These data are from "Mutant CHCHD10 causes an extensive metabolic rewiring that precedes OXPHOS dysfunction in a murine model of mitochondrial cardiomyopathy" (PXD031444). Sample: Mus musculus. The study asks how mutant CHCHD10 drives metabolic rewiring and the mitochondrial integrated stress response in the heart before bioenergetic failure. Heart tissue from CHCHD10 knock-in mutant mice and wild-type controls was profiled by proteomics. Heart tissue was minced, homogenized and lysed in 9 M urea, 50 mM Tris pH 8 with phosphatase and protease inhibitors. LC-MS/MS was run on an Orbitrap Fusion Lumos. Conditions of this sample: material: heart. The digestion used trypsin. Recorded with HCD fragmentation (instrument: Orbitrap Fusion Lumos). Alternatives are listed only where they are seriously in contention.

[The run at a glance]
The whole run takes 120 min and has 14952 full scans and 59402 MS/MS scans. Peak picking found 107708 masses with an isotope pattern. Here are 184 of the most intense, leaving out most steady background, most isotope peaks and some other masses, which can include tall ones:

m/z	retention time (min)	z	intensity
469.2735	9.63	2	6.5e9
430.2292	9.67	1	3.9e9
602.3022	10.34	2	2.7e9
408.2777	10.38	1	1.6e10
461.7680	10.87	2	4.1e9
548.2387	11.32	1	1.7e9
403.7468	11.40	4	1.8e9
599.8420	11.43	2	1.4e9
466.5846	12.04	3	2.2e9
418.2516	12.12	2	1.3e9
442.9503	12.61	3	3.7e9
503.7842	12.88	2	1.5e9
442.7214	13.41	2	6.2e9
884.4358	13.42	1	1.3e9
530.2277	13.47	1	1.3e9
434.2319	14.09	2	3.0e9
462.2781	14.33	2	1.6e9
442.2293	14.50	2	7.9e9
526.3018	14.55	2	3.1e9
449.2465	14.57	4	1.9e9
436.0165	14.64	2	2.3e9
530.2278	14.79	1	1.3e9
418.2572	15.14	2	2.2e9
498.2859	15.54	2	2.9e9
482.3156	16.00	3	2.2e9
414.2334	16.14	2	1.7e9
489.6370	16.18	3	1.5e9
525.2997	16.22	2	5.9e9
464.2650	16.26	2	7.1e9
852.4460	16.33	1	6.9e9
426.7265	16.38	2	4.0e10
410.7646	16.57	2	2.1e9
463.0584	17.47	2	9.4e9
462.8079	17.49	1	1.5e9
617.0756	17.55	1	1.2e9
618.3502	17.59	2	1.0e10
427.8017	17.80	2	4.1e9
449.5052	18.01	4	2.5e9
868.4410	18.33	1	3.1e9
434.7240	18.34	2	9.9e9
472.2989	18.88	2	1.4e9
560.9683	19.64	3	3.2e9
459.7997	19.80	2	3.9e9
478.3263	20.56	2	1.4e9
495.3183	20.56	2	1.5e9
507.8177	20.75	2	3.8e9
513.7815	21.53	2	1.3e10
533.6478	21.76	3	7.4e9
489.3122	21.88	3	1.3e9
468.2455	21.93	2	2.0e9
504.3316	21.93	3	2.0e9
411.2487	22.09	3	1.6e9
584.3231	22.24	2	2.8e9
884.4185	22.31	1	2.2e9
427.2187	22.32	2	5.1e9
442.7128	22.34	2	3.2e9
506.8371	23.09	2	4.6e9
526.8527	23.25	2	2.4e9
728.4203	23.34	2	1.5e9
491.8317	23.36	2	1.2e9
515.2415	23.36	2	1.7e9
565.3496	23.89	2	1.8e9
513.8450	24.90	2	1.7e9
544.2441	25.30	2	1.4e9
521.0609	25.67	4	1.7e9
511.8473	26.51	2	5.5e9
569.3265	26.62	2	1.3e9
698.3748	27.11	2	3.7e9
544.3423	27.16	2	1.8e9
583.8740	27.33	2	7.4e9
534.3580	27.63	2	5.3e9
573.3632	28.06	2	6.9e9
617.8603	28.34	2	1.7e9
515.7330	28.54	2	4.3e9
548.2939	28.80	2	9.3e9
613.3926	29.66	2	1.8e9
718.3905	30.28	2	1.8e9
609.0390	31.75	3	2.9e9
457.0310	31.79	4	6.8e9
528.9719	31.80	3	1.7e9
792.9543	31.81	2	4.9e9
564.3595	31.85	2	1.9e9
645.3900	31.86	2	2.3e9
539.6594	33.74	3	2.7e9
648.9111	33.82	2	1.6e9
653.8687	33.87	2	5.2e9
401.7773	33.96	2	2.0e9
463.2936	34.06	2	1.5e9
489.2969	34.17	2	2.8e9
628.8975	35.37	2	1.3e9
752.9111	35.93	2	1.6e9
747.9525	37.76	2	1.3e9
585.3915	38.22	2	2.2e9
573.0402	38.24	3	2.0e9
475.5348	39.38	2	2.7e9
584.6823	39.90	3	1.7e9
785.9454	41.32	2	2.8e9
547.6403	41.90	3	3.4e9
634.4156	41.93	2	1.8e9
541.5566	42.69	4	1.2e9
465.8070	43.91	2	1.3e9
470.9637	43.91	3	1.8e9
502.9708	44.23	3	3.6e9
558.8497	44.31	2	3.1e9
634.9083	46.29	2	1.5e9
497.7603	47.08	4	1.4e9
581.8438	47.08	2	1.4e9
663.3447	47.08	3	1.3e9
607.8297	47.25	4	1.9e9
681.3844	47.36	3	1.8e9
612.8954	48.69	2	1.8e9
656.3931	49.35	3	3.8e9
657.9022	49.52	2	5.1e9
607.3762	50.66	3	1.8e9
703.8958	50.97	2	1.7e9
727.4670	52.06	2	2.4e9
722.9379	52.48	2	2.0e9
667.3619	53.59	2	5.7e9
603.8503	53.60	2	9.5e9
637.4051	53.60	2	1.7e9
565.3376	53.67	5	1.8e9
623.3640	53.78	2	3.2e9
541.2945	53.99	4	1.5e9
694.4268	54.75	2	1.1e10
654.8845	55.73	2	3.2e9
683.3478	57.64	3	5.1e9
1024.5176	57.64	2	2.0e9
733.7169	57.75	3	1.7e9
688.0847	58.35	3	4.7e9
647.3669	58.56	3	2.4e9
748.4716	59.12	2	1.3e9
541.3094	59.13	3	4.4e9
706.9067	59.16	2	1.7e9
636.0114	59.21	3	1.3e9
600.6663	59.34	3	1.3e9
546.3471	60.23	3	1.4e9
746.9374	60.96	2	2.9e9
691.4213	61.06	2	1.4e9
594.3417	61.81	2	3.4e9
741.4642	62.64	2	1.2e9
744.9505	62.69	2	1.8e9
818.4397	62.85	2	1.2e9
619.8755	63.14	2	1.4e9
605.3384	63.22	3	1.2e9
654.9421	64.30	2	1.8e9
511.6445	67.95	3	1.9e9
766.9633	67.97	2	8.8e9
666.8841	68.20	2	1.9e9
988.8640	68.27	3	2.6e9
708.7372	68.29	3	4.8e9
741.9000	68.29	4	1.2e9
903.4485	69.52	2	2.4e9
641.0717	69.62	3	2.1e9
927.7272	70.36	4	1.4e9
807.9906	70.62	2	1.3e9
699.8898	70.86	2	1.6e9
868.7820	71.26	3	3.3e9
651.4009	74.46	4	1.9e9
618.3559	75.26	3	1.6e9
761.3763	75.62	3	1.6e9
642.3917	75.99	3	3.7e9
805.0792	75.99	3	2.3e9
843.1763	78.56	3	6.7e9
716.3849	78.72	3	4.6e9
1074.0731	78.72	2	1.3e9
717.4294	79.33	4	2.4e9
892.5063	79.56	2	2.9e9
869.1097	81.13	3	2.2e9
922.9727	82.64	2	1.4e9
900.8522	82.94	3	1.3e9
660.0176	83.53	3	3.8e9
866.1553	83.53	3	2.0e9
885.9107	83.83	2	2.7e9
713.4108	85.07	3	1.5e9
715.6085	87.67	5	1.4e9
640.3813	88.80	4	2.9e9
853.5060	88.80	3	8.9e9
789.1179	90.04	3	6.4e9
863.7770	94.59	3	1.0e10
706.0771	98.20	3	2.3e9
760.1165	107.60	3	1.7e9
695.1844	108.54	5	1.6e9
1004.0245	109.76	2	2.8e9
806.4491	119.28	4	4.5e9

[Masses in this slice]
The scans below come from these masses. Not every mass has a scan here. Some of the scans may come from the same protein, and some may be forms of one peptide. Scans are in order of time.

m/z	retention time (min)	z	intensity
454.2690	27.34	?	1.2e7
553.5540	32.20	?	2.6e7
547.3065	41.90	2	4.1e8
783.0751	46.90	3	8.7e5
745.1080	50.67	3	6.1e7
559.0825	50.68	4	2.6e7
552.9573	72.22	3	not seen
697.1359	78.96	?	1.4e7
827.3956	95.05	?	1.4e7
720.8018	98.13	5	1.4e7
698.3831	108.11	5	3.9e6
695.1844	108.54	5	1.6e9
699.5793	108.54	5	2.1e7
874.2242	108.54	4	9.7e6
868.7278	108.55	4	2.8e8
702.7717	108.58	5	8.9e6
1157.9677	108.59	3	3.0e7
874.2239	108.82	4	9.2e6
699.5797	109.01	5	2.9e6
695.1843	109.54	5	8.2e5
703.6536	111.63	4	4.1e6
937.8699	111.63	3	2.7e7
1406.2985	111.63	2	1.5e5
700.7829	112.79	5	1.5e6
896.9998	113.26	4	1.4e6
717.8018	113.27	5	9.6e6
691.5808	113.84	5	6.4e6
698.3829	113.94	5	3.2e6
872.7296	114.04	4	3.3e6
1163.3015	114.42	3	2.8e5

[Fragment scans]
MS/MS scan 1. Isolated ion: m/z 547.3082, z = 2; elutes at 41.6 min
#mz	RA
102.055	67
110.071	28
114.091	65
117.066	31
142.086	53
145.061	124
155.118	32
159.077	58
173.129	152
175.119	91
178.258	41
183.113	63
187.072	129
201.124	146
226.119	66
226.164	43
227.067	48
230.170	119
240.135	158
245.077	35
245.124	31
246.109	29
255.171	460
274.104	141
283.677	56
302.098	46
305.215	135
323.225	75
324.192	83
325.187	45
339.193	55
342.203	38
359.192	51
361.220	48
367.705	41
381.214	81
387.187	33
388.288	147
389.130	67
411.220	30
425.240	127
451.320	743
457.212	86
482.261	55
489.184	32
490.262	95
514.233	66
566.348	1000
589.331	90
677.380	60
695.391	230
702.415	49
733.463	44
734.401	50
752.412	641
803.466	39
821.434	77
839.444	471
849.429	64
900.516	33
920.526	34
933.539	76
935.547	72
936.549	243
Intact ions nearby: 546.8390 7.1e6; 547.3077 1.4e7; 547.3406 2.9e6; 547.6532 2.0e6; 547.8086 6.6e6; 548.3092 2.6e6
ID: (+42.01)-VLSGEDK(+304.21) (confidence 99%)
From: Hemoglobin subunit alpha (Hba, P01942) (or a close relative)
What each peak is: imm(E) = 102.055, a1 = 114.091, int. SG-CO = 117.066, b1 = 142.086, int. SG = 145.061, int. GE-CO = 159.077, int. LS-CO = 173.129, int. LS-H2O = 183.113, int. GE = 187.072, int. LS = 201.124, int. ED-H2O = 227.067, int. ED = 245.077, b2 = 255.171, int. SGE = 274.104, int. GED = 302.098, tag ion = 305.215, b3-H2O = 324.192, b3 = 342.203, y4-H2O(2+) = 367.705, b4-H2O = 381.214, int. LSGE = 387.187, int. SGED = 389.130, y5-H2O(2+) = 411.220, y1 = 451.320, y2 = 566.348, y3-H2O = 677.380, y3 = 695.391, y4-H2O = 734.401, y4 = 752.412, y5-H2O = 821.434, y5 = 839.444

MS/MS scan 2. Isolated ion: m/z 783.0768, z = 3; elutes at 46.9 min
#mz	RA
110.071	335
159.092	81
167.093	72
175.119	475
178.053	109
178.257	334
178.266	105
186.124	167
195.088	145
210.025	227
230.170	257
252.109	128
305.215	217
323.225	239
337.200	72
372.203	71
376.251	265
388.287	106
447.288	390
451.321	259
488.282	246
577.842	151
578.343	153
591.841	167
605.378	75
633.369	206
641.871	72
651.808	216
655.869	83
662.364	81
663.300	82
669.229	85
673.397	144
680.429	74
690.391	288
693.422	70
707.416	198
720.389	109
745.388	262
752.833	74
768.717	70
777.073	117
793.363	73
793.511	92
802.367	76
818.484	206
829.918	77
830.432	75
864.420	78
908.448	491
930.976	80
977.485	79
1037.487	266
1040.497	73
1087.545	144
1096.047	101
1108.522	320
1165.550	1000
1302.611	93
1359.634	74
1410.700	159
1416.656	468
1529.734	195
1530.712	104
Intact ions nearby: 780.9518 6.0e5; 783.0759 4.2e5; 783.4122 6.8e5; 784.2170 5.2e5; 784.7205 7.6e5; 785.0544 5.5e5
ID: AAWGK(+304.21)IGGHGAEYGAEALER (confidence 99%)
From: Hemoglobin subunit alpha (Hba, P01942) (or a close relative)
What each peak is: imm(H) = 110.071, imm(W) = 159.092, int. GH-CO = 167.093, y1 = 175.119, int. GH = 195.088, int. GGH = 252.109, tag ion = 305.215, y4 = 488.282, b9(2+) = 591.841, y12(2+) = 651.808, b11(2+) = 655.869, b12(2+) = 720.389, y7 = 745.388, p-H2O(3+) = 777.073, b5 = 818.484, b14(2+) = 830.432, y8 = 908.448, y9 = 1037.487, y10 = 1108.522, y11 = 1165.550, y12 = 1302.611, y13 = 1359.634, y14 = 1416.656, y15 = 1529.734

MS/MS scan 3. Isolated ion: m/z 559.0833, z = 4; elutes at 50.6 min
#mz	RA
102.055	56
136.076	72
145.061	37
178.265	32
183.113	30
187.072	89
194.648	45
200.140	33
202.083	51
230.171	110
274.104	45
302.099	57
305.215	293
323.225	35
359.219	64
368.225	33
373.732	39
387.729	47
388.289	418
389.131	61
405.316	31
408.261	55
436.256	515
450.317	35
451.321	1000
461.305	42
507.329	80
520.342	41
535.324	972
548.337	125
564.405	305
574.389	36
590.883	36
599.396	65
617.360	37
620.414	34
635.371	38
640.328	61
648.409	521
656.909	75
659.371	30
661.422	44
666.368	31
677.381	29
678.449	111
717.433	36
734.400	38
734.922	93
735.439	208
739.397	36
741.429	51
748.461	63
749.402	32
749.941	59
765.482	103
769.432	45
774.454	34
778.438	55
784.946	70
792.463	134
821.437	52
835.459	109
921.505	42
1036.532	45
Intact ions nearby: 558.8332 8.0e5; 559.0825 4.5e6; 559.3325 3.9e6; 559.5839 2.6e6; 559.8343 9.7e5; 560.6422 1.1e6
ID: (+304.21)-MVLSGEDK(+304.21)SNIK(+304.21) (confidence 99%)
From: Hemoglobin subunit alpha (Hba, P01942) (or a close relative)
What each peak is: imm(E) = 102.055, int. SG = 145.061, int. GE = 187.072, int. SN = 202.083, int. SGE = 274.104, int. GED = 302.099, tag ion = 305.215, int. SGED = 389.131, a1 = 408.261, b1 = 436.256, y1 = 451.321, a2 = 507.329, int. K(+304.21)S = 520.342, b2 = 535.324, int. DK(+304.21) = 548.337, y2 = 564.405, y5-NH3(2+) = 590.883, y5(2+) = 599.396, int. DK(+304.21)S-H2O = 617.360, a3 = 620.414, int. DK(+304.21)S = 635.371, b3 = 648.409, y6(2+) = 656.909, int. EDK(+304.21)-H2O = 659.371, y3-NH3 = 661.422, int. EDK(+304.21) = 677.381, y3 = 678.449, b4-H2O = 717.433, int. GEDK(+304.21) = 734.400, b8(2+) = 734.922, b4 = 735.439, y8-NH3(2+) = 741.429, y4-NH3 = 748.461, y8(2+) = 749.941, y4 = 765.482, b9-H2O(2+) = 769.432, b5-H2O = 774.454, b9(2+) = 778.438, y9-NH3(2+) = 784.946, b5 = 792.463, b10(2+) = 835.459, b6 = 921.505, b7 = 1036.532

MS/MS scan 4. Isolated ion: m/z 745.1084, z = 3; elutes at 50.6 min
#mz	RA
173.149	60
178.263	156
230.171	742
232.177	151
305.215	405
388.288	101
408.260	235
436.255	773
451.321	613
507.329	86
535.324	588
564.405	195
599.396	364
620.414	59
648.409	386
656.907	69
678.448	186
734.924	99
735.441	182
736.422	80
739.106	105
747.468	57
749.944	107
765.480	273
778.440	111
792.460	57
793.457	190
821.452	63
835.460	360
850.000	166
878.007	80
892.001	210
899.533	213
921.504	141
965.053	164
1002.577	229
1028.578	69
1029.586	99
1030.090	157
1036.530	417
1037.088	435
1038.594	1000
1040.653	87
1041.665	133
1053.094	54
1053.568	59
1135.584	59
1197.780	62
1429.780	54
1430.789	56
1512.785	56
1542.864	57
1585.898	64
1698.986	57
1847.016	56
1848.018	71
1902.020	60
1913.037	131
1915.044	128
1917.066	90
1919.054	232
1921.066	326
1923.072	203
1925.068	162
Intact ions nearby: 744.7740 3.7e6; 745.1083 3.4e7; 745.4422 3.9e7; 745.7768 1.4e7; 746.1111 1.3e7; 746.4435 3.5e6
Same neutral mass as scan 3, at another charge and at about the same time. The peaks in common include that scan's b10(2+), y1, y2, y3, y4, y5(2+), y6(2+) and y8(2+).
ID: (+304.21)-MVLSGEDK(+304.21)SNIK(+304.21) (confidence 99%)
From: Hemoglobin subunit alpha (Hba, P01942) (or a close relative)
What each peak is: tag ion = 305.215, a1 = 408.260, b1 = 436.255, y1 = 451.321, a2 = 507.329, b2 = 535.324, y2 = 564.405, y5(2+) = 599.396, a3 = 620.414, b3 = 648.409, y6(2+) = 656.907, y3 = 678.448, b8(2+) = 734.924, b4 = 735.441, p-H2O(3+) = 739.106, y4-H2O = 747.468, y8(2+) = 749.944, y4 = 765.480, b9(2+) = 778.440, b5 = 792.460, y9(2+) = 793.457, b10(2+) = 835.460, y10(2+) = 850.000, b11(2+) = 892.001, y11(2+) = 899.533, b6 = 921.504, b7 = 1036.530, y5 = 1197.780, y9 = 1585.898, y10 = 1698.986

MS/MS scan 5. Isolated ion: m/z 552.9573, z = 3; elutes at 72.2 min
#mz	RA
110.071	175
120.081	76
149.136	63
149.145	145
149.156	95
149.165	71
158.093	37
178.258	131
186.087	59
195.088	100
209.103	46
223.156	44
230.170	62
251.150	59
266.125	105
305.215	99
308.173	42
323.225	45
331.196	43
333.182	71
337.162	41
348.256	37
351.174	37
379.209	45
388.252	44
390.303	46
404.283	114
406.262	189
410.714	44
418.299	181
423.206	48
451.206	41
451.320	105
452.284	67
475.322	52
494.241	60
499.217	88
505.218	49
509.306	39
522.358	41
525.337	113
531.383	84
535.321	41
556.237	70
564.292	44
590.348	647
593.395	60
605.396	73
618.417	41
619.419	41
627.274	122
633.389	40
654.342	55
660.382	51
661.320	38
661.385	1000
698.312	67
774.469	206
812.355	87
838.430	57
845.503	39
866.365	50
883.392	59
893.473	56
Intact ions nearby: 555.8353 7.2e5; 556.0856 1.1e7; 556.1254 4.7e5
ID: (+304.21)-VADALANAAGHLDD (confidence 99%)
From: a variant or close relative of Hemoglobin subunit alpha (Hba, P01942)
What each peak is: imm(H) = 110.071, int. AN-CO = 158.093, int. AN = 186.087, int. GH = 195.088, int. HL-CO = 223.156, int. HL = 251.150, int. AGH = 266.125, tag ion = 305.215, int. GHL = 308.173, int. AAGH = 337.162, int. AGHL = 379.209, b1 = 404.283, b2 = 475.322, y4 = 499.217, y5 = 556.237, b3 = 590.348, y6 = 627.274, a4 = 633.389, b4 = 661.385, y7 = 698.312, b5 = 774.469, y8 = 812.355, b6 = 845.503, y9-NH3 = 866.365, y9 = 883.392

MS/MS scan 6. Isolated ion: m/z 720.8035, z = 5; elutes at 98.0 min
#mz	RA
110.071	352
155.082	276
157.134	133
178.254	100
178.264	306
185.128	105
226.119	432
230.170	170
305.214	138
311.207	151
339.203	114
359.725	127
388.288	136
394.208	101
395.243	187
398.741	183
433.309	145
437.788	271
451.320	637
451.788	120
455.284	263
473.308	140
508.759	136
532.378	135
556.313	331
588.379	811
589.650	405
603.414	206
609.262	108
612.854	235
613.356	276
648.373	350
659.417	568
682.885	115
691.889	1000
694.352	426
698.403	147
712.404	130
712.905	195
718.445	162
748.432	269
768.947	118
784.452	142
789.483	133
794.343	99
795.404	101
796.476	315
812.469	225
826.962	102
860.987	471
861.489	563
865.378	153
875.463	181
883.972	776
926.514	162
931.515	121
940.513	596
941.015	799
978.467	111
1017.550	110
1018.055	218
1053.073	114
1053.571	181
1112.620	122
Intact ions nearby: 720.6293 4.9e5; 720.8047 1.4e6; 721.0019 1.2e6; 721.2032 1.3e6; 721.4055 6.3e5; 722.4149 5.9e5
ID: K(+304.21)VADALANAAGHLDDLPGALSALSDLHAHK(+304.21) (confidence 85%); or (+304.21)-KVADALANAAGHLDDLPGALSALSDLHAHK(+304.21) (confidence 15%)
Localization is not certain.
From: a variant or close relative of Hemoglobin subunit alpha (Hba, P01942)
What each peak is, taking the likeliest candidate: imm(H) = 110.071, int. PG = 155.082, int. AL-CO = 157.134, int. AL = 185.128, int. PGA = 226.119, tag ion = 305.214, int. LPGA = 339.203, b4(2+) = 359.725, b5(2+) = 395.243, y4(2+) = 398.741, y1-H2O = 433.309, y1 = 451.320, b6(2+) = 451.788, y5(2+) = 455.284, b2 = 532.378, y7(2+) = 556.313, y2 = 588.379, b15(3+) = 589.650, b3 = 603.414, y8(2+) = 612.854, y8(2+) 13C = 613.356, y9(2+) = 648.373, y3 = 659.417, y10-H2O(2+) = 682.885, y10(2+) = 691.889, b12(2+) = 712.404, b12(2+) 13C = 712.905, b4 = 718.445, y11(2+) = 748.432, b13(2+) = 768.947, b5 = 789.483, y4 = 796.476, y13(2+) = 812.469, y14(2+) = 860.987, y14(2+) 13C = 861.489, b15-NH3(2+) = 875.463, b15(2+) = 883.972, b16-H2O(2+) = 931.515, b16(2+) = 940.513, b16(2+) 13C = 941.015, b18(2+) = 1017.550, b18(2+) 13C = 1018.055, b19(2+) = 1053.073, b19(2+) 13C = 1053.571

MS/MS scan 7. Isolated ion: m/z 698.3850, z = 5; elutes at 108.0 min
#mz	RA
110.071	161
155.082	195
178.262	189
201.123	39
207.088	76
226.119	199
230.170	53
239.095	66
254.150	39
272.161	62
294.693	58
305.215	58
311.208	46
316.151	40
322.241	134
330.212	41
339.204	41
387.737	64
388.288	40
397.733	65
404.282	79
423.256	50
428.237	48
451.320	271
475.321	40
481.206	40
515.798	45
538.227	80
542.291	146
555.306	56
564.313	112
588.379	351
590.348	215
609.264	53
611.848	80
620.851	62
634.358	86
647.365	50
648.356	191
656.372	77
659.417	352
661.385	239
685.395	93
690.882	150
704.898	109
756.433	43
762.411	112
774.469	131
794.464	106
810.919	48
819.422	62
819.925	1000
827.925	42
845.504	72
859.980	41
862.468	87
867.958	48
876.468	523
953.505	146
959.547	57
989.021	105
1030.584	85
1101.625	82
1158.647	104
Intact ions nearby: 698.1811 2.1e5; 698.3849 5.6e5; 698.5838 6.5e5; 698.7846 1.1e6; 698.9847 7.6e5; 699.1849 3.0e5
Compared with scan 6, the neutral mass is about 112.09 Da lighter. Shared peaks include scan 6's y1, y2 and y3. Shifted by that mass, divided by the ion's charge: scan 6's y13(2+) to 756.433 (y11(2+) here).
ID: (+304.21)-VADALANAAGHLDDLPGALSALSDLH(+15.99)AHK(+304.21) (confidence 70%)
From: a variant or close relative of Hemoglobin subunit alpha (Hba, P01942), if the peptide is right
What each peak is: imm(H) = 110.071, int. PG = 155.082, int. LS = 201.123, int. PGA = 226.119, int. ALS-H2O = 254.150, int. ALS = 272.161, y2(2+) = 294.693, tag ion = 305.215, int. LSD = 316.151, y3(2+) = 330.212, int. LPGA = 339.204, b1 = 404.282, y1 = 451.320, b2 = 475.321, int. HLDD = 481.206, y7-H2O(2+) = 555.306, y7(2+) = 564.313, y2 = 588.379, b3 = 590.348, y8-H2O(2+) = 611.848, y8(2+) = 620.851, y9-H2O(2+) = 647.365, b11(2+) = 648.356, y9(2+) = 656.372, y3 = 659.417, b4 = 661.385, y10-H2O(2+) = 690.882, b12(2+) = 704.898, y11(2+) = 756.433, b13(2+) = 762.411, b5 = 774.469, y4-H2O = 794.464, b14-H2O(2+) = 810.919, b14(2+) = 819.925, b6 = 845.504, y14-H2O(2+) = 859.980, b15-NH3(2+) = 867.958, b15(2+) = 876.468, b17(2+) = 953.505, b7 = 959.547, b18(2+) = 989.021, b8 = 1030.584, b9 = 1101.625, b10 = 1158.647

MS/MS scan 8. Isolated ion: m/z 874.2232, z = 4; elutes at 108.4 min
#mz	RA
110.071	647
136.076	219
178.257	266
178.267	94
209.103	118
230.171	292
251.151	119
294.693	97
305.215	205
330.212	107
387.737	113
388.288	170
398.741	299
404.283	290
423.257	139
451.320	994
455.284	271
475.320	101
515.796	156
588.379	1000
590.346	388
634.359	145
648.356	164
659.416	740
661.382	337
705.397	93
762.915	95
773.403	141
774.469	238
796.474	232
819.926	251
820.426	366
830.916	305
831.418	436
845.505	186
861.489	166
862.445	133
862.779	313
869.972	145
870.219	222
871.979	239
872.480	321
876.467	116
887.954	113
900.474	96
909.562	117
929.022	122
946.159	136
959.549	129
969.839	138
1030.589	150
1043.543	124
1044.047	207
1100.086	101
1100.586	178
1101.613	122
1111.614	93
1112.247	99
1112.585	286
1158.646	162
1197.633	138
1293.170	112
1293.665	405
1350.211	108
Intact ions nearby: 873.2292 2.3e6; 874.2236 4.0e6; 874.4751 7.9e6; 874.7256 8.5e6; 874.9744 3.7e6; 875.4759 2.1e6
Against scan 6, the neutral mass is about 106.12 Da lighter. Shared peaks include scan 6's y1, y2, y3, y4, y4(2+) and y5(2+).
ID: (+304.21)-VADALANAAGHLDDLPGALSALSDLHAHK(+304.21) with a sodium ion in place of a proton (+21.982 Da); the site is not settled (confidence 90%)
From: a variant or close relative of Hemoglobin subunit alpha (Hba, P01942)
What each peak is: imm(H) = 110.071, int. HA = 209.103, int. HL = 251.151, y2(2+) = 294.693, tag ion = 305.215, y3(2+) = 330.212, y4(2+) = 398.741, b1 = 404.283, y1 = 451.320, y5(2+) = 455.284, b2 = 475.320, y2 = 588.379, b3 = 590.346, b11(2+) = 648.356, y3 = 659.416, b4 = 661.382, y28(4+) = 773.403, b5 = 774.469, y4 = 796.474, b14(2+) = 819.926, b14(2+) 13C = 820.426, b6 = 845.505, p-NH3(4+) = 869.972, p-NH3(4+) 13C = 870.219, y14(2+) = 871.979, y14(2+) 13C = 872.480, b15(2+) = 876.467, y5 = 909.562, b7 = 959.549, b8 = 1030.589, y17(2+) = 1043.543, y17(2+) 13C = 1044.047, y18(2+) = 1100.086, y18(2+) 13C = 1100.586, b9 = 1101.613, b10 = 1158.646, b24(2+) = 1293.170

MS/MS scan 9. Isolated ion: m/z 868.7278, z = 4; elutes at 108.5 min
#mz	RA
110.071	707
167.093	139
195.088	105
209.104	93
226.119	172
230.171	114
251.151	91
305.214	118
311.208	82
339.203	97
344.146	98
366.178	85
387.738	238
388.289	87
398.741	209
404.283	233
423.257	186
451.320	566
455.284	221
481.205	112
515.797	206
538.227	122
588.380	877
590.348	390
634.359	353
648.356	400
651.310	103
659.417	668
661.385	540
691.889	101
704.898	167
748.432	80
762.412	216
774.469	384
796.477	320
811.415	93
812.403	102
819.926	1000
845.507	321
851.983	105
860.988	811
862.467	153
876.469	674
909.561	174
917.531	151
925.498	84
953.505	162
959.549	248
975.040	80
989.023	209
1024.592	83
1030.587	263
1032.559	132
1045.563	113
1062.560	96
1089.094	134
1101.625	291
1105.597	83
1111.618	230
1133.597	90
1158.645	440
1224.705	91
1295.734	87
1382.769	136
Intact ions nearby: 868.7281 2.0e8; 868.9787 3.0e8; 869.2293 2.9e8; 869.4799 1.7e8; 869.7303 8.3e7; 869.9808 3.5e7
Compared with scan 8, the neutral mass is about 21.98 Da lighter. The peaks in common include that scan's b15(2+), y1, y2, y3, y4, y4(2+), y5 and y5(2+). Shifted by that mass, divided by the ion's charge: that scan's y14(2+) to 860.988, y17(2+) to 1032.559.
ID: (+304.21)-VADALANAAGHLDDLPGALSALSDLHAHK(+304.21) (confidence 99%)
From: a variant or close relative of Hemoglobin subunit alpha (Hba, P01942)
What each peak is: imm(H) = 110.071, int. GH-CO = 167.093, int. GH = 195.088, int. HA = 209.104, int. PGA = 226.119, int. HL = 251.151, tag ion = 305.214, int. LPGA = 339.203, int. LDD = 344.146, int. HLD = 366.178, y4(2+) = 398.741, b1 = 404.283, y1 = 451.320, y5(2+) = 455.284, int. HLDD = 481.205, y2 = 588.380, b3 = 590.348, b11(2+) = 648.356, y3 = 659.417, b4 = 661.385, y10(2+) = 691.889, b12(2+) = 704.898, y11(2+) = 748.432, b13(2+) = 762.412, b5 = 774.469, y4 = 796.477, b14-NH3(2+) = 811.415, b14(2+) = 819.926, b6 = 845.507, y14-H2O(2+) = 851.983, y14(2+) = 860.988, b15(2+) = 876.469, y5 = 909.561, y15(2+) = 917.531, b17(2+) = 953.505, b7 = 959.549, y16(2+) = 975.040, b18(2+) = 989.023, y6 = 1024.592, b8 = 1030.587, y17(2+) = 1032.559, b19(2+) = 1045.563, b9 = 1101.625, y7 = 1111.618, b10 = 1158.645, y8 = 1224.705, y9 = 1295.734, y10 = 1382.769

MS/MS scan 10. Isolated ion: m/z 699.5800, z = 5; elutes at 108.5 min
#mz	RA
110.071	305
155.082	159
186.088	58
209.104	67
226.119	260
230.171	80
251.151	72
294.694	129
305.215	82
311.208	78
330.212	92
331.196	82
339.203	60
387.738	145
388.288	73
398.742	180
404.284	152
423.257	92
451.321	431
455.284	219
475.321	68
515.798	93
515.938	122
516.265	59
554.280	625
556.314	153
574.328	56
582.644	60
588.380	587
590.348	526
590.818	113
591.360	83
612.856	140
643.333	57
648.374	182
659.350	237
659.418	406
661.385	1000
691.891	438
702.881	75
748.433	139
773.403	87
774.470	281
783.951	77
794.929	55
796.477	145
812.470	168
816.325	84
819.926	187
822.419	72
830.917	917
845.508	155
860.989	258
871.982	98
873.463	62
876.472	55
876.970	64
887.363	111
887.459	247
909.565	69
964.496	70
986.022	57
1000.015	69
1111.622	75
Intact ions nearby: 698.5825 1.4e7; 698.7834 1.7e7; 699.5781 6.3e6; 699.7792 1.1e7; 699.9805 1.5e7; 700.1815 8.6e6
ID: not identified

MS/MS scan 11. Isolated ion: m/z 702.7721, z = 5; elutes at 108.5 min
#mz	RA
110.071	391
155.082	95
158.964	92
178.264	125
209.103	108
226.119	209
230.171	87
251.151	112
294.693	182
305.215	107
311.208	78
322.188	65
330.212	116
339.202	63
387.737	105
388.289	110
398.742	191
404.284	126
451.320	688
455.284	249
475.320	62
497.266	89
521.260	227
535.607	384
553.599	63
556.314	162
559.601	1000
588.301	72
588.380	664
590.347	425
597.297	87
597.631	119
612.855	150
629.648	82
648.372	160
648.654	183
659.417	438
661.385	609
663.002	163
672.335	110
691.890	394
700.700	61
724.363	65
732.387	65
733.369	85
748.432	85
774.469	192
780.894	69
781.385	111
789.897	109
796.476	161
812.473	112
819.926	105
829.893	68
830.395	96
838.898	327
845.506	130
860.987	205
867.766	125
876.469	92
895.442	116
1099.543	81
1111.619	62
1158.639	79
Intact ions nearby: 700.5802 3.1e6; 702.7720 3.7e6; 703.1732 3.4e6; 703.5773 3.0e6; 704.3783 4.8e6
Compared with scan 9, this peptide measures about 37.94 Da heavier. Shared peaks include that scan's y3, y4, y4(2+), y5(2+), y7, y10(2+), y11(2+) and y14(2+). Shifted by that mass, divided by the ion's charge: scan 9's b14(2+) to 838.898, b15(2+) to 895.442.
ID: (+304.21)-VADALANAAGHLDDLPGALSALSDLHAHK(+304.21) + a calcium ion in place of two protons (+37.947 Da) (site open) (confidence 90%)
From: a variant or close relative of Hemoglobin subunit alpha (Hba, P01942)
What each peak is: imm(H) = 110.071, int. PG = 155.082, int. HA = 209.103, int. PGA = 226.119, int. HL = 251.151, y2(2+) = 294.693, tag ion = 305.215, int. LHA = 322.188, y3(2+) = 330.212, int. LPGA = 339.202, y4(2+) = 398.742, b1 = 404.284, y1 = 451.320, y5(2+) = 455.284, b2 = 475.320, y7(2+) = 556.314, y2 = 588.380, b3 = 590.347, y8(2+) = 612.855, y9(2+) = 648.372, y3 = 659.417, b4 = 661.385, y10(2+) = 691.890, y11(2+) = 748.432, b5 = 774.469, y4 = 796.476, b14-H2O(2+) = 829.893, b14-H2O(2+) 13C = 830.395, b14(2+) = 838.898, b6 = 845.506, y14(2+) = 860.987, b15(2+) = 895.442, b20-NH3(2+) = 1099.543, y7 = 1111.619, b10 = 1158.639

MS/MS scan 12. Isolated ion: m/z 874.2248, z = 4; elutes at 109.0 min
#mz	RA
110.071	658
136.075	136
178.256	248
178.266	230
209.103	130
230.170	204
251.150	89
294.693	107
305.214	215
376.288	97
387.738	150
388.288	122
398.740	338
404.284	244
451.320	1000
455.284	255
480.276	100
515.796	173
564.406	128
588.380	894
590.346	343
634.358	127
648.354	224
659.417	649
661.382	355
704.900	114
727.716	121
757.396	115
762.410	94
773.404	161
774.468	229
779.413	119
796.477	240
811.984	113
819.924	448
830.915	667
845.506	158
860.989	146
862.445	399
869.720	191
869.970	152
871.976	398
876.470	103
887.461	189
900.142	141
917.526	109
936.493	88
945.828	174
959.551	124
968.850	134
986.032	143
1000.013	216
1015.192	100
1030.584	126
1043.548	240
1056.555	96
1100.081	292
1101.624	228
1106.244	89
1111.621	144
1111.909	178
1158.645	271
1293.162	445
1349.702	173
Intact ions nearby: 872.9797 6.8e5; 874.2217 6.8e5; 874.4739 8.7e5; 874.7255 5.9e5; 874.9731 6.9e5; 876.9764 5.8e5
The same precursor as scan 8. A modification may sit on another residue here, which would move the fragments between the two sites. Shared peaks include that scan's y2, y2(2+), y3, y4, y4(2+), y5(2+), y17(2+) and y28(4+).
ID: (+304.21)-VADALANAAGHLDDLPGALSALSDLHAHK(+304.21) with a sodium ion in place of a proton (+21.982 Da) (unlocalised) (confidence 90%)
From: a variant or close relative of Hemoglobin subunit alpha (Hba, P01942)
What each peak is: imm(H) = 110.071, int. HA = 209.103, int. HL = 251.150, y2(2+) = 294.693, tag ion = 305.214, a1 = 376.288, y4(2+) = 398.740, b1 = 404.284, y1 = 451.320, y5(2+) = 455.284, y2 = 588.380, b3 = 590.346, b11(2+) = 648.354, y3 = 659.417, b4 = 661.382, b12(2+) = 704.900, b13(2+) = 762.410, y28(4+) = 773.404, b5 = 774.468, y19(3+) = 779.413, y4 = 796.477, b14(2+) = 830.915, b6 = 845.506, y14(2+) = 860.989, p-H2O(4+) = 869.720, p-NH3(4+) = 869.970, b15(2+) = 887.461, y15(2+) = 917.526, b26(3+) = 945.828, b7 = 959.551, y26(3+) = 968.850, y16(2+) = 986.032, b18(2+) = 1000.013, b28(3+) = 1015.192, b8 = 1030.584, y17(2+) = 1043.548, b19(2+) = 1056.555, b20(2+) = 1100.081, b9 = 1101.624, y7 = 1111.621, b10 = 1158.645, b24(2+) = 1293.162, b25(2+) = 1349.702

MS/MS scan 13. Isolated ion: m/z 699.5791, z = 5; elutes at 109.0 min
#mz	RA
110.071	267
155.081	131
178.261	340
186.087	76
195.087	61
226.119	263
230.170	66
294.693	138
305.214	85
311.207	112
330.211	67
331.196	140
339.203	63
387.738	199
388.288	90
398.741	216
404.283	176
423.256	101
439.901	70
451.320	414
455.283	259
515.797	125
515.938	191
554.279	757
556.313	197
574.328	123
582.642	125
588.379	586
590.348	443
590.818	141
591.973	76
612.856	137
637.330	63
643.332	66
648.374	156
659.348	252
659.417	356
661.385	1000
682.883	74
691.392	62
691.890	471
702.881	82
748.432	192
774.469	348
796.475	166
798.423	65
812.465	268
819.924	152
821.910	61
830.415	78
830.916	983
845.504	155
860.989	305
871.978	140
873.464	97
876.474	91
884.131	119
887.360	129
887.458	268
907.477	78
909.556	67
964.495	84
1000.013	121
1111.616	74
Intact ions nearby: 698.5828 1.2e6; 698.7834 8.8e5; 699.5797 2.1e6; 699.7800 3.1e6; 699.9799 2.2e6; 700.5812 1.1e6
The same neutral mass as scan 8, at another charge. A modification may sit on another residue here, which would move the fragments between the two sites. The peaks in common include that scan's y2, y2(2+), y3, y3(2+), y4, y4(2+), y5 and y5(2+).
ID: (+304.21)-VADALANAAGHLDDLPGALSALSDLHAHK(+304.21) plus a sodium ion in place of a proton (+21.982 Da), site not determined (confidence 90%)
From: a variant or close relative of Hemoglobin subunit alpha (Hba, P01942)
What each peak is: imm(H) = 110.071, int. PG = 155.081, int. AN = 186.087, int. GH = 195.087, int. PGA = 226.119, y2(2+) = 294.693, tag ion = 305.214, y3(2+) = 330.211, int. LPGA = 339.203, y4(2+) = 398.741, b1 = 404.283, y1 = 451.320, y5(2+) = 455.283, y7(2+) = 556.313, y14(3+) = 574.328, y2 = 588.379, b3 = 590.348, y8(2+) = 612.856, y9(2+) = 648.374, y3 = 659.417, b4 = 661.385, y10-H2O(2+) = 682.883, y10(2+) = 691.890, y11(2+) = 748.432, b5 = 774.469, y4 = 796.475, y20(3+) = 798.423, y13(2+) = 812.465, b14-H2O(2+) = 821.910, b14(2+) = 830.916, b6 = 845.504, y14(2+) = 860.989, b15(2+) = 887.458, y24(3+) = 907.477, y5 = 909.556, b17(2+) = 964.495, b18(2+) = 1000.013, y7 = 1111.616

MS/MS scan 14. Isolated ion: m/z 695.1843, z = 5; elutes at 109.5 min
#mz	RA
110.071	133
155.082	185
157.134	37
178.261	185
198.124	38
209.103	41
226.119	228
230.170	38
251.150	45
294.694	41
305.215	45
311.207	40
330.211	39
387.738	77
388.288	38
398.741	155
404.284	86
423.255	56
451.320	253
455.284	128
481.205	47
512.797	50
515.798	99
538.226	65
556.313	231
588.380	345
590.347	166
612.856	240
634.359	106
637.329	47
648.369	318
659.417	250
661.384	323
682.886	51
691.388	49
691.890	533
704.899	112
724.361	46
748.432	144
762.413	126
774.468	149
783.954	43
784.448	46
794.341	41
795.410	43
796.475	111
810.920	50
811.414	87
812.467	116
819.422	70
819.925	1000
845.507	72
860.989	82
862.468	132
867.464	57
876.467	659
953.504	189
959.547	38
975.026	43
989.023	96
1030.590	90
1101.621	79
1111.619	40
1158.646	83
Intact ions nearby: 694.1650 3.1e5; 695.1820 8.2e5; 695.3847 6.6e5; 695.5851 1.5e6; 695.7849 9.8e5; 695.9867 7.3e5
The same neutral mass as scan 9, at another charge. The peaks in common include that scan's y3, y4, y4(2+), y5(2+), y7, y10(2+), y11(2+) and y14(2+).
ID: (+304.21)-VADALANAAGHLDDLPGALSALSDLHAHK(+304.21) (confidence 99%)
From: a variant or close relative of Hemoglobin subunit alpha (Hba, P01942)
What each peak is: imm(H) = 110.071, int. PG = 155.082, int. HA = 209.103, int. PGA = 226.119, int. HL = 251.150, y2(2+) = 294.694, tag ion = 305.215, y3(2+) = 330.211, y4(2+) = 398.741, b1 = 404.284, y1 = 451.320, y5(2+) = 455.284, int. HLDD = 481.205, y6(2+) = 512.797, y7(2+) = 556.313, y2 = 588.380, b3 = 590.347, y8(2+) = 612.856, y9(2+) = 648.369, y3 = 659.417, b4 = 661.384, y10-H2O(2+) = 682.886, y10(2+) = 691.890, b12(2+) = 704.899, y11(2+) = 748.432, b13(2+) = 762.413, b5 = 774.468, y12(2+) = 783.954, y4 = 796.475, b14-H2O(2+) = 810.920, b14-NH3(2+) = 811.414, y13(2+) = 812.467, b14(2+) = 819.925, b6 = 845.507, y14(2+) = 860.989, b15-H2O(2+) = 867.464, b15(2+) = 876.467, b17(2+) = 953.504, b7 = 959.547, b18(2+) = 989.023, b8 = 1030.590, b9 = 1101.621, y7 = 1111.619, b10 = 1158.646

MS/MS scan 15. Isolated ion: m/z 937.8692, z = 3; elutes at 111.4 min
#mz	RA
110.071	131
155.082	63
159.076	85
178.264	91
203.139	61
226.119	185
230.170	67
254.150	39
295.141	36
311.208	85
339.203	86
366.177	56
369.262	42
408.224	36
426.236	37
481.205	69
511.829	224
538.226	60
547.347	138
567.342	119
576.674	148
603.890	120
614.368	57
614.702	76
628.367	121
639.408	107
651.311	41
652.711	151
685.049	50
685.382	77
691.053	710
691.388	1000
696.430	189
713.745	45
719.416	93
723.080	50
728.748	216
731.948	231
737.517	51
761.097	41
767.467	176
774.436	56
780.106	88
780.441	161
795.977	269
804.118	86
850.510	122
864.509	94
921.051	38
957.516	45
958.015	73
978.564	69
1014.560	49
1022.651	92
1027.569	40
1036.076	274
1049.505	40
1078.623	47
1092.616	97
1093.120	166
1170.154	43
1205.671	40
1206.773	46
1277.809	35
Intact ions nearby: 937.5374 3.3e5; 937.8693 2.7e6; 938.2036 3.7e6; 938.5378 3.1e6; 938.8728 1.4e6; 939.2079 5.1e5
ID: (+304.21)-K(+304.21)VADALANAAGHLDDLPGALSAL (confidence 99%)
From: a variant or close relative of Hemoglobin subunit alpha (Hba, P01942)
What each peak is: imm(H) = 110.071, y2 = 203.139, int. PGA = 226.119, int. LPGA = 339.203, int. HLD = 366.177, b1(2+) = 369.262, int. PGALS = 426.236, int. HLDD = 481.205, b4(2+) = 511.829, b5(2+) = 547.347, b6(2+) = 603.890, y7 = 628.367, b7(2+) = 639.408, b8(2+) = 696.430, b9(2+) = 731.948, b1 = 737.517, b10(2+) = 767.467, b11(2+) = 795.977, b12(2+) = 864.509, b13(2+) = 921.051, b14(2+) = 978.564, b4 = 1022.651, b15-NH3(2+) = 1027.569, b15(2+) = 1036.076, b16(2+) = 1092.616, b16(2+) 13C = 1093.120, b6 = 1206.773, b7 = 1277.809

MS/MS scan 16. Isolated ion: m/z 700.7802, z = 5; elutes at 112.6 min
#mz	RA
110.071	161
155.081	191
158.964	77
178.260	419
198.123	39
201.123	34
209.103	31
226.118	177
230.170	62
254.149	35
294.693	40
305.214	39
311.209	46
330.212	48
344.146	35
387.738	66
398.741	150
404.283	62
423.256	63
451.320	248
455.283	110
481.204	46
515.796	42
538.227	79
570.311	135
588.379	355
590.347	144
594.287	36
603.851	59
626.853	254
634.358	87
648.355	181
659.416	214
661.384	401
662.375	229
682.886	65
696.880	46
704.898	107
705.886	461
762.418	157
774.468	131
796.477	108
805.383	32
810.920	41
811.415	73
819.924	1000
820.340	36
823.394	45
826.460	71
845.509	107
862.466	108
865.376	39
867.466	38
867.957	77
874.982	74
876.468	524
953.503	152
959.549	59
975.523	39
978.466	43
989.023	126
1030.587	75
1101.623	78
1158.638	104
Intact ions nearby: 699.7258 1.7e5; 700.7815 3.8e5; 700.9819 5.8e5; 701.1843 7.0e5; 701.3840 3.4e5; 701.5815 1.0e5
Compared with scan 14, this peptide measures about 27.98 Da heavier. Recurring here: that scan's y1, y2, y2(2+), y3, y3(2+), y4, y4(2+) and y5(2+). Moved by the same mass, divided by the ion's charge: that scan's y7(2+) to 570.311, y8(2+) to 626.853, y9(2+) to 662.375, y10(2+) to 705.886, y13(2+) to 826.460.
ID: (+304.21)-VADALANAAGHLDDLPGALSALS(+27.99)DLHAHK(+304.21) (confidence 85%)
From: a variant or close relative of Hemoglobin subunit alpha (Hba, P01942)
What each peak is: imm(H) = 110.071, int. PG = 155.081, int. LS = 201.123, int. HA = 209.103, int. PGA = 226.118, y2(2+) = 294.693, tag ion = 305.214, y3(2+) = 330.212, int. LDD = 344.146, y4(2+) = 398.741, b1 = 404.283, y1 = 451.320, y5(2+) = 455.283, int. HLDD = 481.204, y7(2+) = 570.311, y2 = 588.379, b3 = 590.347, y8(2+) = 626.853, b11(2+) = 648.355, y3 = 659.416, b4 = 661.384, y9(2+) = 662.375, y10-H2O(2+) = 696.880, b12(2+) = 704.898, y10(2+) = 705.886, b13(2+) = 762.418, b5 = 774.468, y4 = 796.477, b14-H2O(2+) = 810.920, b14-NH3(2+) = 811.415, b14(2+) = 819.924, y13(2+) = 826.460, b6 = 845.509, b15-H2O(2+) = 867.466, b15-NH3(2+) = 867.957, y14(2+) = 874.982, b15(2+) = 876.468, b17(2+) = 953.503, b7 = 959.549, b18(2+) = 989.023, b8 = 1030.587, b9 = 1101.623, b10 = 1158.638

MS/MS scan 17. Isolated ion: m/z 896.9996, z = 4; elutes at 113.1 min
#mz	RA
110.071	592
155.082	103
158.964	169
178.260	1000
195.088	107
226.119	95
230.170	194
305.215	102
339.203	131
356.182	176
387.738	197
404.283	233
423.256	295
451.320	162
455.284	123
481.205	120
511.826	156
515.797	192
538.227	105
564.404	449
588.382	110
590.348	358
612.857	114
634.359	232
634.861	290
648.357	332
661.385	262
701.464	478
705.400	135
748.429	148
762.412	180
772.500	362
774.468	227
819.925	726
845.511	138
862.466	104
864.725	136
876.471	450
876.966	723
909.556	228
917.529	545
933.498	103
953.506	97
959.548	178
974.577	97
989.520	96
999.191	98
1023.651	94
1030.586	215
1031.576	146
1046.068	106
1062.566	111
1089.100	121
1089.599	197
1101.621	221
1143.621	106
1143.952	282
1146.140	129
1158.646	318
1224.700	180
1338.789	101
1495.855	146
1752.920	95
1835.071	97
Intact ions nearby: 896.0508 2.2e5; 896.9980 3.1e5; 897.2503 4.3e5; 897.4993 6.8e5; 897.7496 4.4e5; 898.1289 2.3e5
Compared with scan 14, the neutral mass is about 113.08 Da heavier. Shared peaks include scan 14's b7, b8, b9, b10, b13(2+), b14(2+), b15(2+) and b17(2+). Moved by the same mass, divided by the ion's charge: that scan's y1 to 564.404 (y2 here), y2 to 701.464 (y3 here), y3 to 772.500 (y4 here), y4 to 909.556 (y5 here), y4(2+) to 455.284 (y5(2+) here).
ID: (+304.21)-VADALANAAGHLDDLPGALSALSDLHAHK(+304.21)L (confidence 99%)
From: a variant or close relative of Hemoglobin subunit alpha (Hba, P01942)
What each peak is: imm(H) = 110.071, int. PG = 155.082, int. GH = 195.088, int. PGA = 226.119, tag ion = 305.215, int. LPGA = 339.203, b1 = 404.283, y5(2+) = 455.284, int. HLDD = 481.205, y6(2+) = 511.826, y2 = 564.404, b3 = 590.348, y8(2+) = 612.857, b11(2+) = 648.357, b4 = 661.385, y3 = 701.464, y11(2+) = 748.429, b13(2+) = 762.412, y4 = 772.500, b5 = 774.468, b14(2+) = 819.925, b6 = 845.511, b15(2+) = 876.471, b15(2+) 13C = 876.966, y5 = 909.556, y15(2+) = 917.529, b17(2+) = 953.506, b7 = 959.548, b8 = 1030.586, y17(2+) = 1031.576, b9 = 1101.621, b10 = 1158.646, y8 = 1224.700, y11 = 1495.855

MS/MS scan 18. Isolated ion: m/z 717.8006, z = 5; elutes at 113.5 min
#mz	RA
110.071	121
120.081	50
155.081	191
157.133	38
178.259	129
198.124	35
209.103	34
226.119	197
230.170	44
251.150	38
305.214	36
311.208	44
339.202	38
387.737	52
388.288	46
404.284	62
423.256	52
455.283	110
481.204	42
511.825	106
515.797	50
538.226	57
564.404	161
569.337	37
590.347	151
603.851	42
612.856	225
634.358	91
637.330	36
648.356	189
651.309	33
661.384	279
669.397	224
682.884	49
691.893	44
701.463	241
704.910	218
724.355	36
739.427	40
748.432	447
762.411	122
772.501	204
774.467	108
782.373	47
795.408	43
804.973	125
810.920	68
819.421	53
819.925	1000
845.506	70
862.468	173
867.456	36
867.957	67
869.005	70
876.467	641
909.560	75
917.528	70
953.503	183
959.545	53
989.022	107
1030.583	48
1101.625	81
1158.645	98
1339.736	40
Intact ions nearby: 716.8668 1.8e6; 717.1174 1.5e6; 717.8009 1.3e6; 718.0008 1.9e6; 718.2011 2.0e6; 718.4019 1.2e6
The same neutral mass as scan 17, at another charge and at about the same time. Shared peaks include scan 17's y3, y4, y5, y5(2+), y6(2+), y8(2+), y11(2+) and y15(2+).
ID: (+304.21)-VADALANAAGHLDDLPGALSALSDLHAHK(+304.21)L (confidence 99%)
From: a variant or close relative of Hemoglobin subunit alpha (Hba, P01942)
What each peak is: imm(H) = 110.071, int. PG = 155.081, int. HA = 209.103, int. PGA = 226.119, int. HL = 251.150, tag ion = 305.214, int. LPGA = 339.202, b1 = 404.284, y5(2+) = 455.283, int. HLDD = 481.204, y6(2+) = 511.825, y2 = 564.404, y7(2+) = 569.337, b3 = 590.347, y8-H2O(2+) = 603.851, y8(2+) = 612.856, b11(2+) = 648.356, b4 = 661.384, y9(2+) = 669.397, y3 = 701.463, y11-H2O(2+) = 739.427, y11(2+) = 748.432, b13(2+) = 762.411, y4 = 772.501, b5 = 774.467, y12(2+) = 804.973, b14-H2O(2+) = 810.920, b14(2+) = 819.925, b6 = 845.506, b15-H2O(2+) = 867.456, b15-NH3(2+) = 867.957, y14(2+) = 869.005, b15(2+) = 876.467, y5 = 909.560, y15(2+) = 917.528, b17(2+) = 953.503, b7 = 959.545, b18(2+) = 989.022, b8 = 1030.583, b9 = 1101.625, b10 = 1158.645

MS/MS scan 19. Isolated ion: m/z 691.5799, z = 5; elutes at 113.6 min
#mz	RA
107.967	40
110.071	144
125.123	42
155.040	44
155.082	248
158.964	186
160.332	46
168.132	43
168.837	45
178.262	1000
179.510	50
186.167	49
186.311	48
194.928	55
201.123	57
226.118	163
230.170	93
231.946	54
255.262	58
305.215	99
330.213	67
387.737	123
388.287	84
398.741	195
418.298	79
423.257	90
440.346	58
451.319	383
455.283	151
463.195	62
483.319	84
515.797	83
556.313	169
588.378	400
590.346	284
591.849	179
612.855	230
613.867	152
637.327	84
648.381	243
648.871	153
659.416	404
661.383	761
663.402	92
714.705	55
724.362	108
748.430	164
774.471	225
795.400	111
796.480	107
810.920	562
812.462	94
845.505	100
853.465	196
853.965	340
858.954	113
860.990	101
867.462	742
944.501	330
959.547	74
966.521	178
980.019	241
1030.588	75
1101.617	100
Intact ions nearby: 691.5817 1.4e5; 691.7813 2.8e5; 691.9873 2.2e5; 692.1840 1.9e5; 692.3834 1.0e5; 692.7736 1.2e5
ID: (+304.21)-VADALANAAGHLD(-18.01)DLPGALSALSDLHAHK(+304.21) (confidence 45%); or (+304.21)-VADALANAAGHLDD(-18.01)LPGALSALSDLHAHK(+304.21) (confidence 45%)
Localization is not certain.
From: a variant or close relative of Hemoglobin subunit alpha (Hba, P01942)
What each peak is, taking the likeliest candidate: imm(H) = 110.071, int. PG = 155.082, int. LS = 201.123, int. PGA = 226.118, tag ion = 305.215, y3(2+) = 330.213, y4(2+) = 398.741, y1 = 451.319, y5(2+) = 455.283, int. HLD(-18.01)D = 463.195, y7(2+) = 556.313, y2 = 588.378, b3 = 590.346, y8(2+) = 612.855, y9(2+) = 648.381, y3 = 659.416, b4 = 661.383, y11(2+) = 748.430, b5 = 774.471, y4 = 796.480, b14(2+) = 810.920, y13(2+) = 812.462, b6 = 845.505, b15-NH3(2+) = 858.954, y14(2+) = 860.990, b15(2+) = 867.462, b17(2+) = 944.501, b7 = 959.547, y16-NH3(2+) = 966.521, b18(2+) = 980.019, b8 = 1030.588, b9 = 1101.617

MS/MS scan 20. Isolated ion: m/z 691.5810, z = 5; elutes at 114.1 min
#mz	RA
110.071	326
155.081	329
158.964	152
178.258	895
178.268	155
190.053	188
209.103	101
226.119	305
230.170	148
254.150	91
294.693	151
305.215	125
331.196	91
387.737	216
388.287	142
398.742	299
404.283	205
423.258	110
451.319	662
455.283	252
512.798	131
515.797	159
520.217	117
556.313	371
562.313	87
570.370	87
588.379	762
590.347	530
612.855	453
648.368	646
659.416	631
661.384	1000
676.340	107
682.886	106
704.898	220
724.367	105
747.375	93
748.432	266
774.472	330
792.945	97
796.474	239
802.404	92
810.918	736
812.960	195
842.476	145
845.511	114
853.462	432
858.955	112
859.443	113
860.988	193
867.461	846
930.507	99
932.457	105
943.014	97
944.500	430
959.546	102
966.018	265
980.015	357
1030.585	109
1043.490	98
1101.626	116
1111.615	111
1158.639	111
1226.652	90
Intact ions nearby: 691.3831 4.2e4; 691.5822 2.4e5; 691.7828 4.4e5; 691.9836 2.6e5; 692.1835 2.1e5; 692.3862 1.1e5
ID: (+304.21)-VADALANAAGHLD(-18.01)DLPGALSALSDLHAHK(+304.21) (confidence 45%); or (+304.21)-VADALANAAGHLDD(-18.01)LPGALSALSDLHAHK(+304.21) (confidence 45%)
Localization is not certain.
From: a variant or close relative of Hemoglobin subunit alpha (Hba, P01942)
What each peak is, taking the likeliest candidate: imm(H) = 110.071, int. PG = 155.081, int. HA = 209.103, int. PGA = 226.119, y2(2+) = 294.693, tag ion = 305.215, y4(2+) = 398.742, b1 = 404.283, y1 = 451.319, y5(2+) = 455.283, y6(2+) = 512.798, y7(2+) = 556.313, y2-H2O = 570.370, y2 = 588.379, b3 = 590.347, y8(2+) = 612.855, y9(2+) = 648.368, y3 = 659.416, b4 = 661.384, y10-H2O(2+) = 682.886, b12(2+) = 704.898, y11(2+) = 748.432, b5 = 774.472, y4 = 796.474, b14-NH3(2+) = 802.404, b14(2+) = 810.918, b6 = 845.511, b15-NH3(2+) = 858.955, y14(2+) = 860.988, b15(2+) = 867.461, b17(2+) = 944.500, b7 = 959.546, b18(2+) = 980.015, b8 = 1030.585, b9 = 1101.626, y7 = 1111.615, b10 = 1158.639

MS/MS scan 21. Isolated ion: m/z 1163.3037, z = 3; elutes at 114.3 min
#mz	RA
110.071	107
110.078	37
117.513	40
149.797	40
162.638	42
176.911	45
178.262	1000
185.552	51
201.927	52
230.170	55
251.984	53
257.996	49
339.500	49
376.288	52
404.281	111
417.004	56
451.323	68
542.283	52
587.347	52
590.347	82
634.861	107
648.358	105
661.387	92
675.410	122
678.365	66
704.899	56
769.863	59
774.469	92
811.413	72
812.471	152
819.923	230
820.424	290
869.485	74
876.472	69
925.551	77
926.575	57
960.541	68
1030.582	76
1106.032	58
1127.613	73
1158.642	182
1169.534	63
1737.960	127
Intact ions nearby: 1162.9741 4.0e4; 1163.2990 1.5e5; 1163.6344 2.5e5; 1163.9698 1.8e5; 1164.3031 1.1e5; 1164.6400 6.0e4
Relative to scan 14, the neutral mass is about 16.00 Da heavier. The peaks in common include scan 14's b4, b5, b8, b10, b12(2+), b14(2+), b15(2+) and y1. Moved by the same mass: scan 14's y3 to 675.410, y4 to 812.471, y7 to 1127.613.
ID: (+304.21)-VADALANAAGHLDDLPGALSALSDLHAH(+15.99)K(+304.21) (confidence 70%)
From: a variant or close relative of Hemoglobin subunit alpha (Hba, P01942), if the peptide is right
What each peak is: imm(H) = 110.071, a1 = 376.288, b1 = 404.281, y1 = 451.323, y2-NH3 = 587.347, b3 = 590.347, b11(2+) = 648.358, b4 = 661.387, y3 = 675.410, b12(2+) = 704.899, b5 = 774.469, b14-NH3(2+) = 811.413, y4 = 812.471, b14(2+) = 819.923, b14(2+) 13C = 820.424, b15(2+) = 876.472, y5 = 925.551, b8 = 1030.582, y7 = 1127.613, b10 = 1158.642

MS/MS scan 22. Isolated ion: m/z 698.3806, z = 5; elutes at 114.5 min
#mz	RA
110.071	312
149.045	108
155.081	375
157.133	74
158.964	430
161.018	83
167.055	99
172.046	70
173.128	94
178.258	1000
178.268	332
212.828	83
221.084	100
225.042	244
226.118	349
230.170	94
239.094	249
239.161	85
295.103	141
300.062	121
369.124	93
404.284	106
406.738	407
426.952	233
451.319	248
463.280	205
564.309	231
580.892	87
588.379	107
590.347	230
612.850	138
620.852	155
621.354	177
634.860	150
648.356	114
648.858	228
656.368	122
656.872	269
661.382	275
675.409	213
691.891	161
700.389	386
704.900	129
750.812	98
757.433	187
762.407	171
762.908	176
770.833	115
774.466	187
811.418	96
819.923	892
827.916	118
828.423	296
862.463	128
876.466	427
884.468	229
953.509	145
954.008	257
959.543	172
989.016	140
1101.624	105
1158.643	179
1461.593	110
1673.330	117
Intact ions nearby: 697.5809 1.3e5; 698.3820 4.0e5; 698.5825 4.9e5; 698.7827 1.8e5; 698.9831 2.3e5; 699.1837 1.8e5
ID: (+304.21)-VADALANAAGHLDDLPGALSALSDLHAH(+15.99)K(+304.21) (confidence 30%); or (+304.21)-VADALANAAGHLDDLPGALSALSDLH(+15.99)AHK(+304.21) (confidence 20%)
Localization is not certain.
From: a variant or close relative of Hemoglobin subunit alpha (Hba, P01942), if the peptide is right
What each peak is, taking the likeliest candidate: imm(H) = 110.071, int. PGA = 226.118, b1 = 404.284, y4(2+) = 406.738, y1 = 451.319, y5(2+) = 463.280, y7(2+) = 564.309, b3 = 590.347, y8(2+) = 620.852, y8(2+) 13C = 621.354, b11(2+) = 648.356, y9(2+) = 656.368, b4 = 661.382, y3 = 675.409, b12(2+) = 704.900, b13(2+) = 762.407, b13(2+) 13C = 762.908, b5 = 774.466, b14-NH3(2+) = 811.418, b14(2+) = 819.923, b15(2+) = 876.466, b17(2+) = 953.509, b17(2+) 13C = 954.008, b7 = 959.543, b18(2+) = 989.016, b9 = 1101.624, b10 = 1158.643

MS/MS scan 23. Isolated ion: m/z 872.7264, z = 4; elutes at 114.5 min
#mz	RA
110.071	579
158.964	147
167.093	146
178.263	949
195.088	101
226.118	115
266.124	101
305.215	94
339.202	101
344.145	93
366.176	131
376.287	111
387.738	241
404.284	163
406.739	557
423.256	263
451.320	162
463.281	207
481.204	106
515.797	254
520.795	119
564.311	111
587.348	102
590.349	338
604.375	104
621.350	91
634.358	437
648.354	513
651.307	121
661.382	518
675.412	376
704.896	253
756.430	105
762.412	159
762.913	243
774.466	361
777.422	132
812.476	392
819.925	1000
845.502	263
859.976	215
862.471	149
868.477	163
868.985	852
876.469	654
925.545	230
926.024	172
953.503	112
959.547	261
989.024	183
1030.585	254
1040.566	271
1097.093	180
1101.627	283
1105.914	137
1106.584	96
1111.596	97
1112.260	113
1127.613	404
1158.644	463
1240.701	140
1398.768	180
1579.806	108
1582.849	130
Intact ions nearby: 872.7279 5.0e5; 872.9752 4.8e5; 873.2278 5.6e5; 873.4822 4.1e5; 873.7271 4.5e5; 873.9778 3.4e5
Against scan 14, the neutral mass is about 15.99 Da heavier. Recurring here: scan 14's b10, b12(2+), b13(2+), b14(2+), b15(2+), b17(2+), b18(2+) and y1. Moved by the same mass, divided by the ion's charge: that scan's y2 to 604.375, y3 to 675.412, y4 to 812.476, y4(2+) to 406.739, y5(2+) to 463.281.
ID: (+304.21)-VADALANAAGHLDDLPGALSALSDLHAH(+15.99)K(+304.21) (confidence 90%)
From: a variant or close relative of Hemoglobin subunit alpha (Hba, P01942)
What each peak is: imm(H) = 110.071, int. GH-CO = 167.093, int. GH = 195.088, int. PGA = 226.118, int. AGH = 266.124, tag ion = 305.215, int. LPGA = 339.202, int. LDD = 344.145, int. HLD = 366.176, a1 = 376.287, b1 = 404.284, y4(2+) = 406.739, y1 = 451.320, y5(2+) = 463.281, int. HLDD = 481.204, y6(2+) = 520.795, y7(2+) = 564.311, y2-NH3 = 587.348, b3 = 590.349, y2 = 604.375, b11(2+) = 648.354, b4 = 661.382, y3 = 675.412, b12(2+) = 704.896, y11(2+) = 756.430, b13(2+) = 762.412, b13(2+) 13C = 762.913, b5 = 774.466, y19(3+) = 777.422, y4 = 812.476, b14(2+) = 819.925, b6 = 845.502, y14-H2O(2+) = 859.976, p-NH3(4+) = 868.477, y14(2+) = 868.985, b15(2+) = 876.469, b17(2+) = 953.503, b7 = 959.547, b18(2+) = 989.024, b8 = 1030.585, y18(2+) = 1097.093, b9 = 1101.627, y7 = 1127.613, b10 = 1158.644, y8 = 1240.701, y10 = 1398.768

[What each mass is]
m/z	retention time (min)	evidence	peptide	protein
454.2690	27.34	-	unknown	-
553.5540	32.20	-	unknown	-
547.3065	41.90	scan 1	(+42.01)-VLSGEDK(+304.21)	Hba (or a close relative)
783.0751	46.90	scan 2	AAWGK(+304.21)IGGHGAEYGAEALER	Hba (or a close relative)
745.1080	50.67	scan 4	(+304.21)-MVLSGEDK(+304.21)SNIK(+304.21)	Hba (or a close relative)
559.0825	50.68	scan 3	(+304.21)-MVLSGEDK(+304.21)SNIK(+304.21)	Hba (or a close relative)
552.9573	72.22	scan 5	(+304.21)-VADALANAAGHLDD	a variant or close relative of Hba
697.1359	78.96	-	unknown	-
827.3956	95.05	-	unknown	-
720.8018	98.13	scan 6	K(+304.21)VADALANAAGHLDDLPGALSALSDLHAHK(+304.21) (site uncertain)	a variant or close relative of Hba
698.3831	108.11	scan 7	(+304.21)-VADALANAAGHLDDLPGALSALSDLH(+15.99)AHK(+304.21) (uncertain)	a variant or close relative of Hba, if the peptide is right
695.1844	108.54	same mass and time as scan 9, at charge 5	(+304.21)-VADALANAAGHLDDLPGALSALSDLHAHK(+304.21)	a variant or close relative of Hba
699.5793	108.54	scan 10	unknown	-
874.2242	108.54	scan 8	(+304.21)-VADALANAAGHLDDLPGALSALSDLHAHK(+304.21) with a sodium ion in place of a proton (+21.982 Da) (unlocalised)	a variant or close relative of Hba
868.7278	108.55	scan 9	(+304.21)-VADALANAAGHLDDLPGALSALSDLHAHK(+304.21)	a variant or close relative of Hba
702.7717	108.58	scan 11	(+304.21)-VADALANAAGHLDDLPGALSALSDLHAHK(+304.21) with a calcium ion in place of two protons (+37.947 Da) (unlocalised)	a variant or close relative of Hba
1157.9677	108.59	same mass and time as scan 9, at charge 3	(+304.21)-VADALANAAGHLDDLPGALSALSDLHAHK(+304.21)	a variant or close relative of Hba
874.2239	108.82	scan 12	(+304.21)-VADALANAAGHLDDLPGALSALSDLHAHK(+304.21), carrying a sodium ion in place of a proton (+21.982 Da) at an undetermined site	a variant or close relative of Hba
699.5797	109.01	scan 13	(+304.21)-VADALANAAGHLDDLPGALSALSDLHAHK(+304.21) + a sodium ion in place of a proton (+21.982 Da) (site open)	a variant or close relative of Hba
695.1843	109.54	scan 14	(+304.21)-VADALANAAGHLDDLPGALSALSDLHAHK(+304.21)	a variant or close relative of Hba
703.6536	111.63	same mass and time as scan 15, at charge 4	(+304.21)-K(+304.21)VADALANAAGHLDDLPGALSAL	a variant or close relative of Hba
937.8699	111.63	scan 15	(+304.21)-K(+304.21)VADALANAAGHLDDLPGALSAL	a variant or close relative of Hba
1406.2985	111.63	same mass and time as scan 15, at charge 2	(+304.21)-K(+304.21)VADALANAAGHLDDLPGALSAL	a variant or close relative of Hba
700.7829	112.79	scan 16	(+304.21)-VADALANAAGHLDDLPGALSALS(+27.99)DLHAHK(+304.21)	a variant or close relative of Hba
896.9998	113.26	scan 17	(+304.21)-VADALANAAGHLDDLPGALSALSDLHAHK(+304.21)L	a variant or close relative of Hba
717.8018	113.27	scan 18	(+304.21)-VADALANAAGHLDDLPGALSALSDLHAHK(+304.21)L	a variant or close relative of Hba
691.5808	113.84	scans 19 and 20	(+304.21)-VADALANAAGHLD(-18.01)DLPGALSALSDLHAHK(+304.21) (site uncertain)	a variant or close relative of Hba
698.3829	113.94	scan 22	(+304.21)-VADALANAAGHLDDLPGALSALSDLHAH(+15.99)K(+304.21) (only a guess)	a variant or close relative of Hba, if the peptide is right
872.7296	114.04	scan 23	(+304.21)-VADALANAAGHLDDLPGALSALSDLHAH(+15.99)K(+304.21)	a variant or close relative of Hba
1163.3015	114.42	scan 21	(+304.21)-VADALANAAGHLDDLPGALSALSDLHAH(+15.99)K(+304.21) (uncertain)	a variant or close relative of Hba, if the peptide is right

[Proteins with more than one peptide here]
- Scans 1, 2, 3, 4, 5, 6, 8, 9, 11, 12, 13, 14, 15, 16, 17, 18, 19, 20 and 23: 8 peptides of Hemoglobin subunit alpha (Hba, P01942) or of its close relatives. Scans 7, 21 and 22 may belong here too.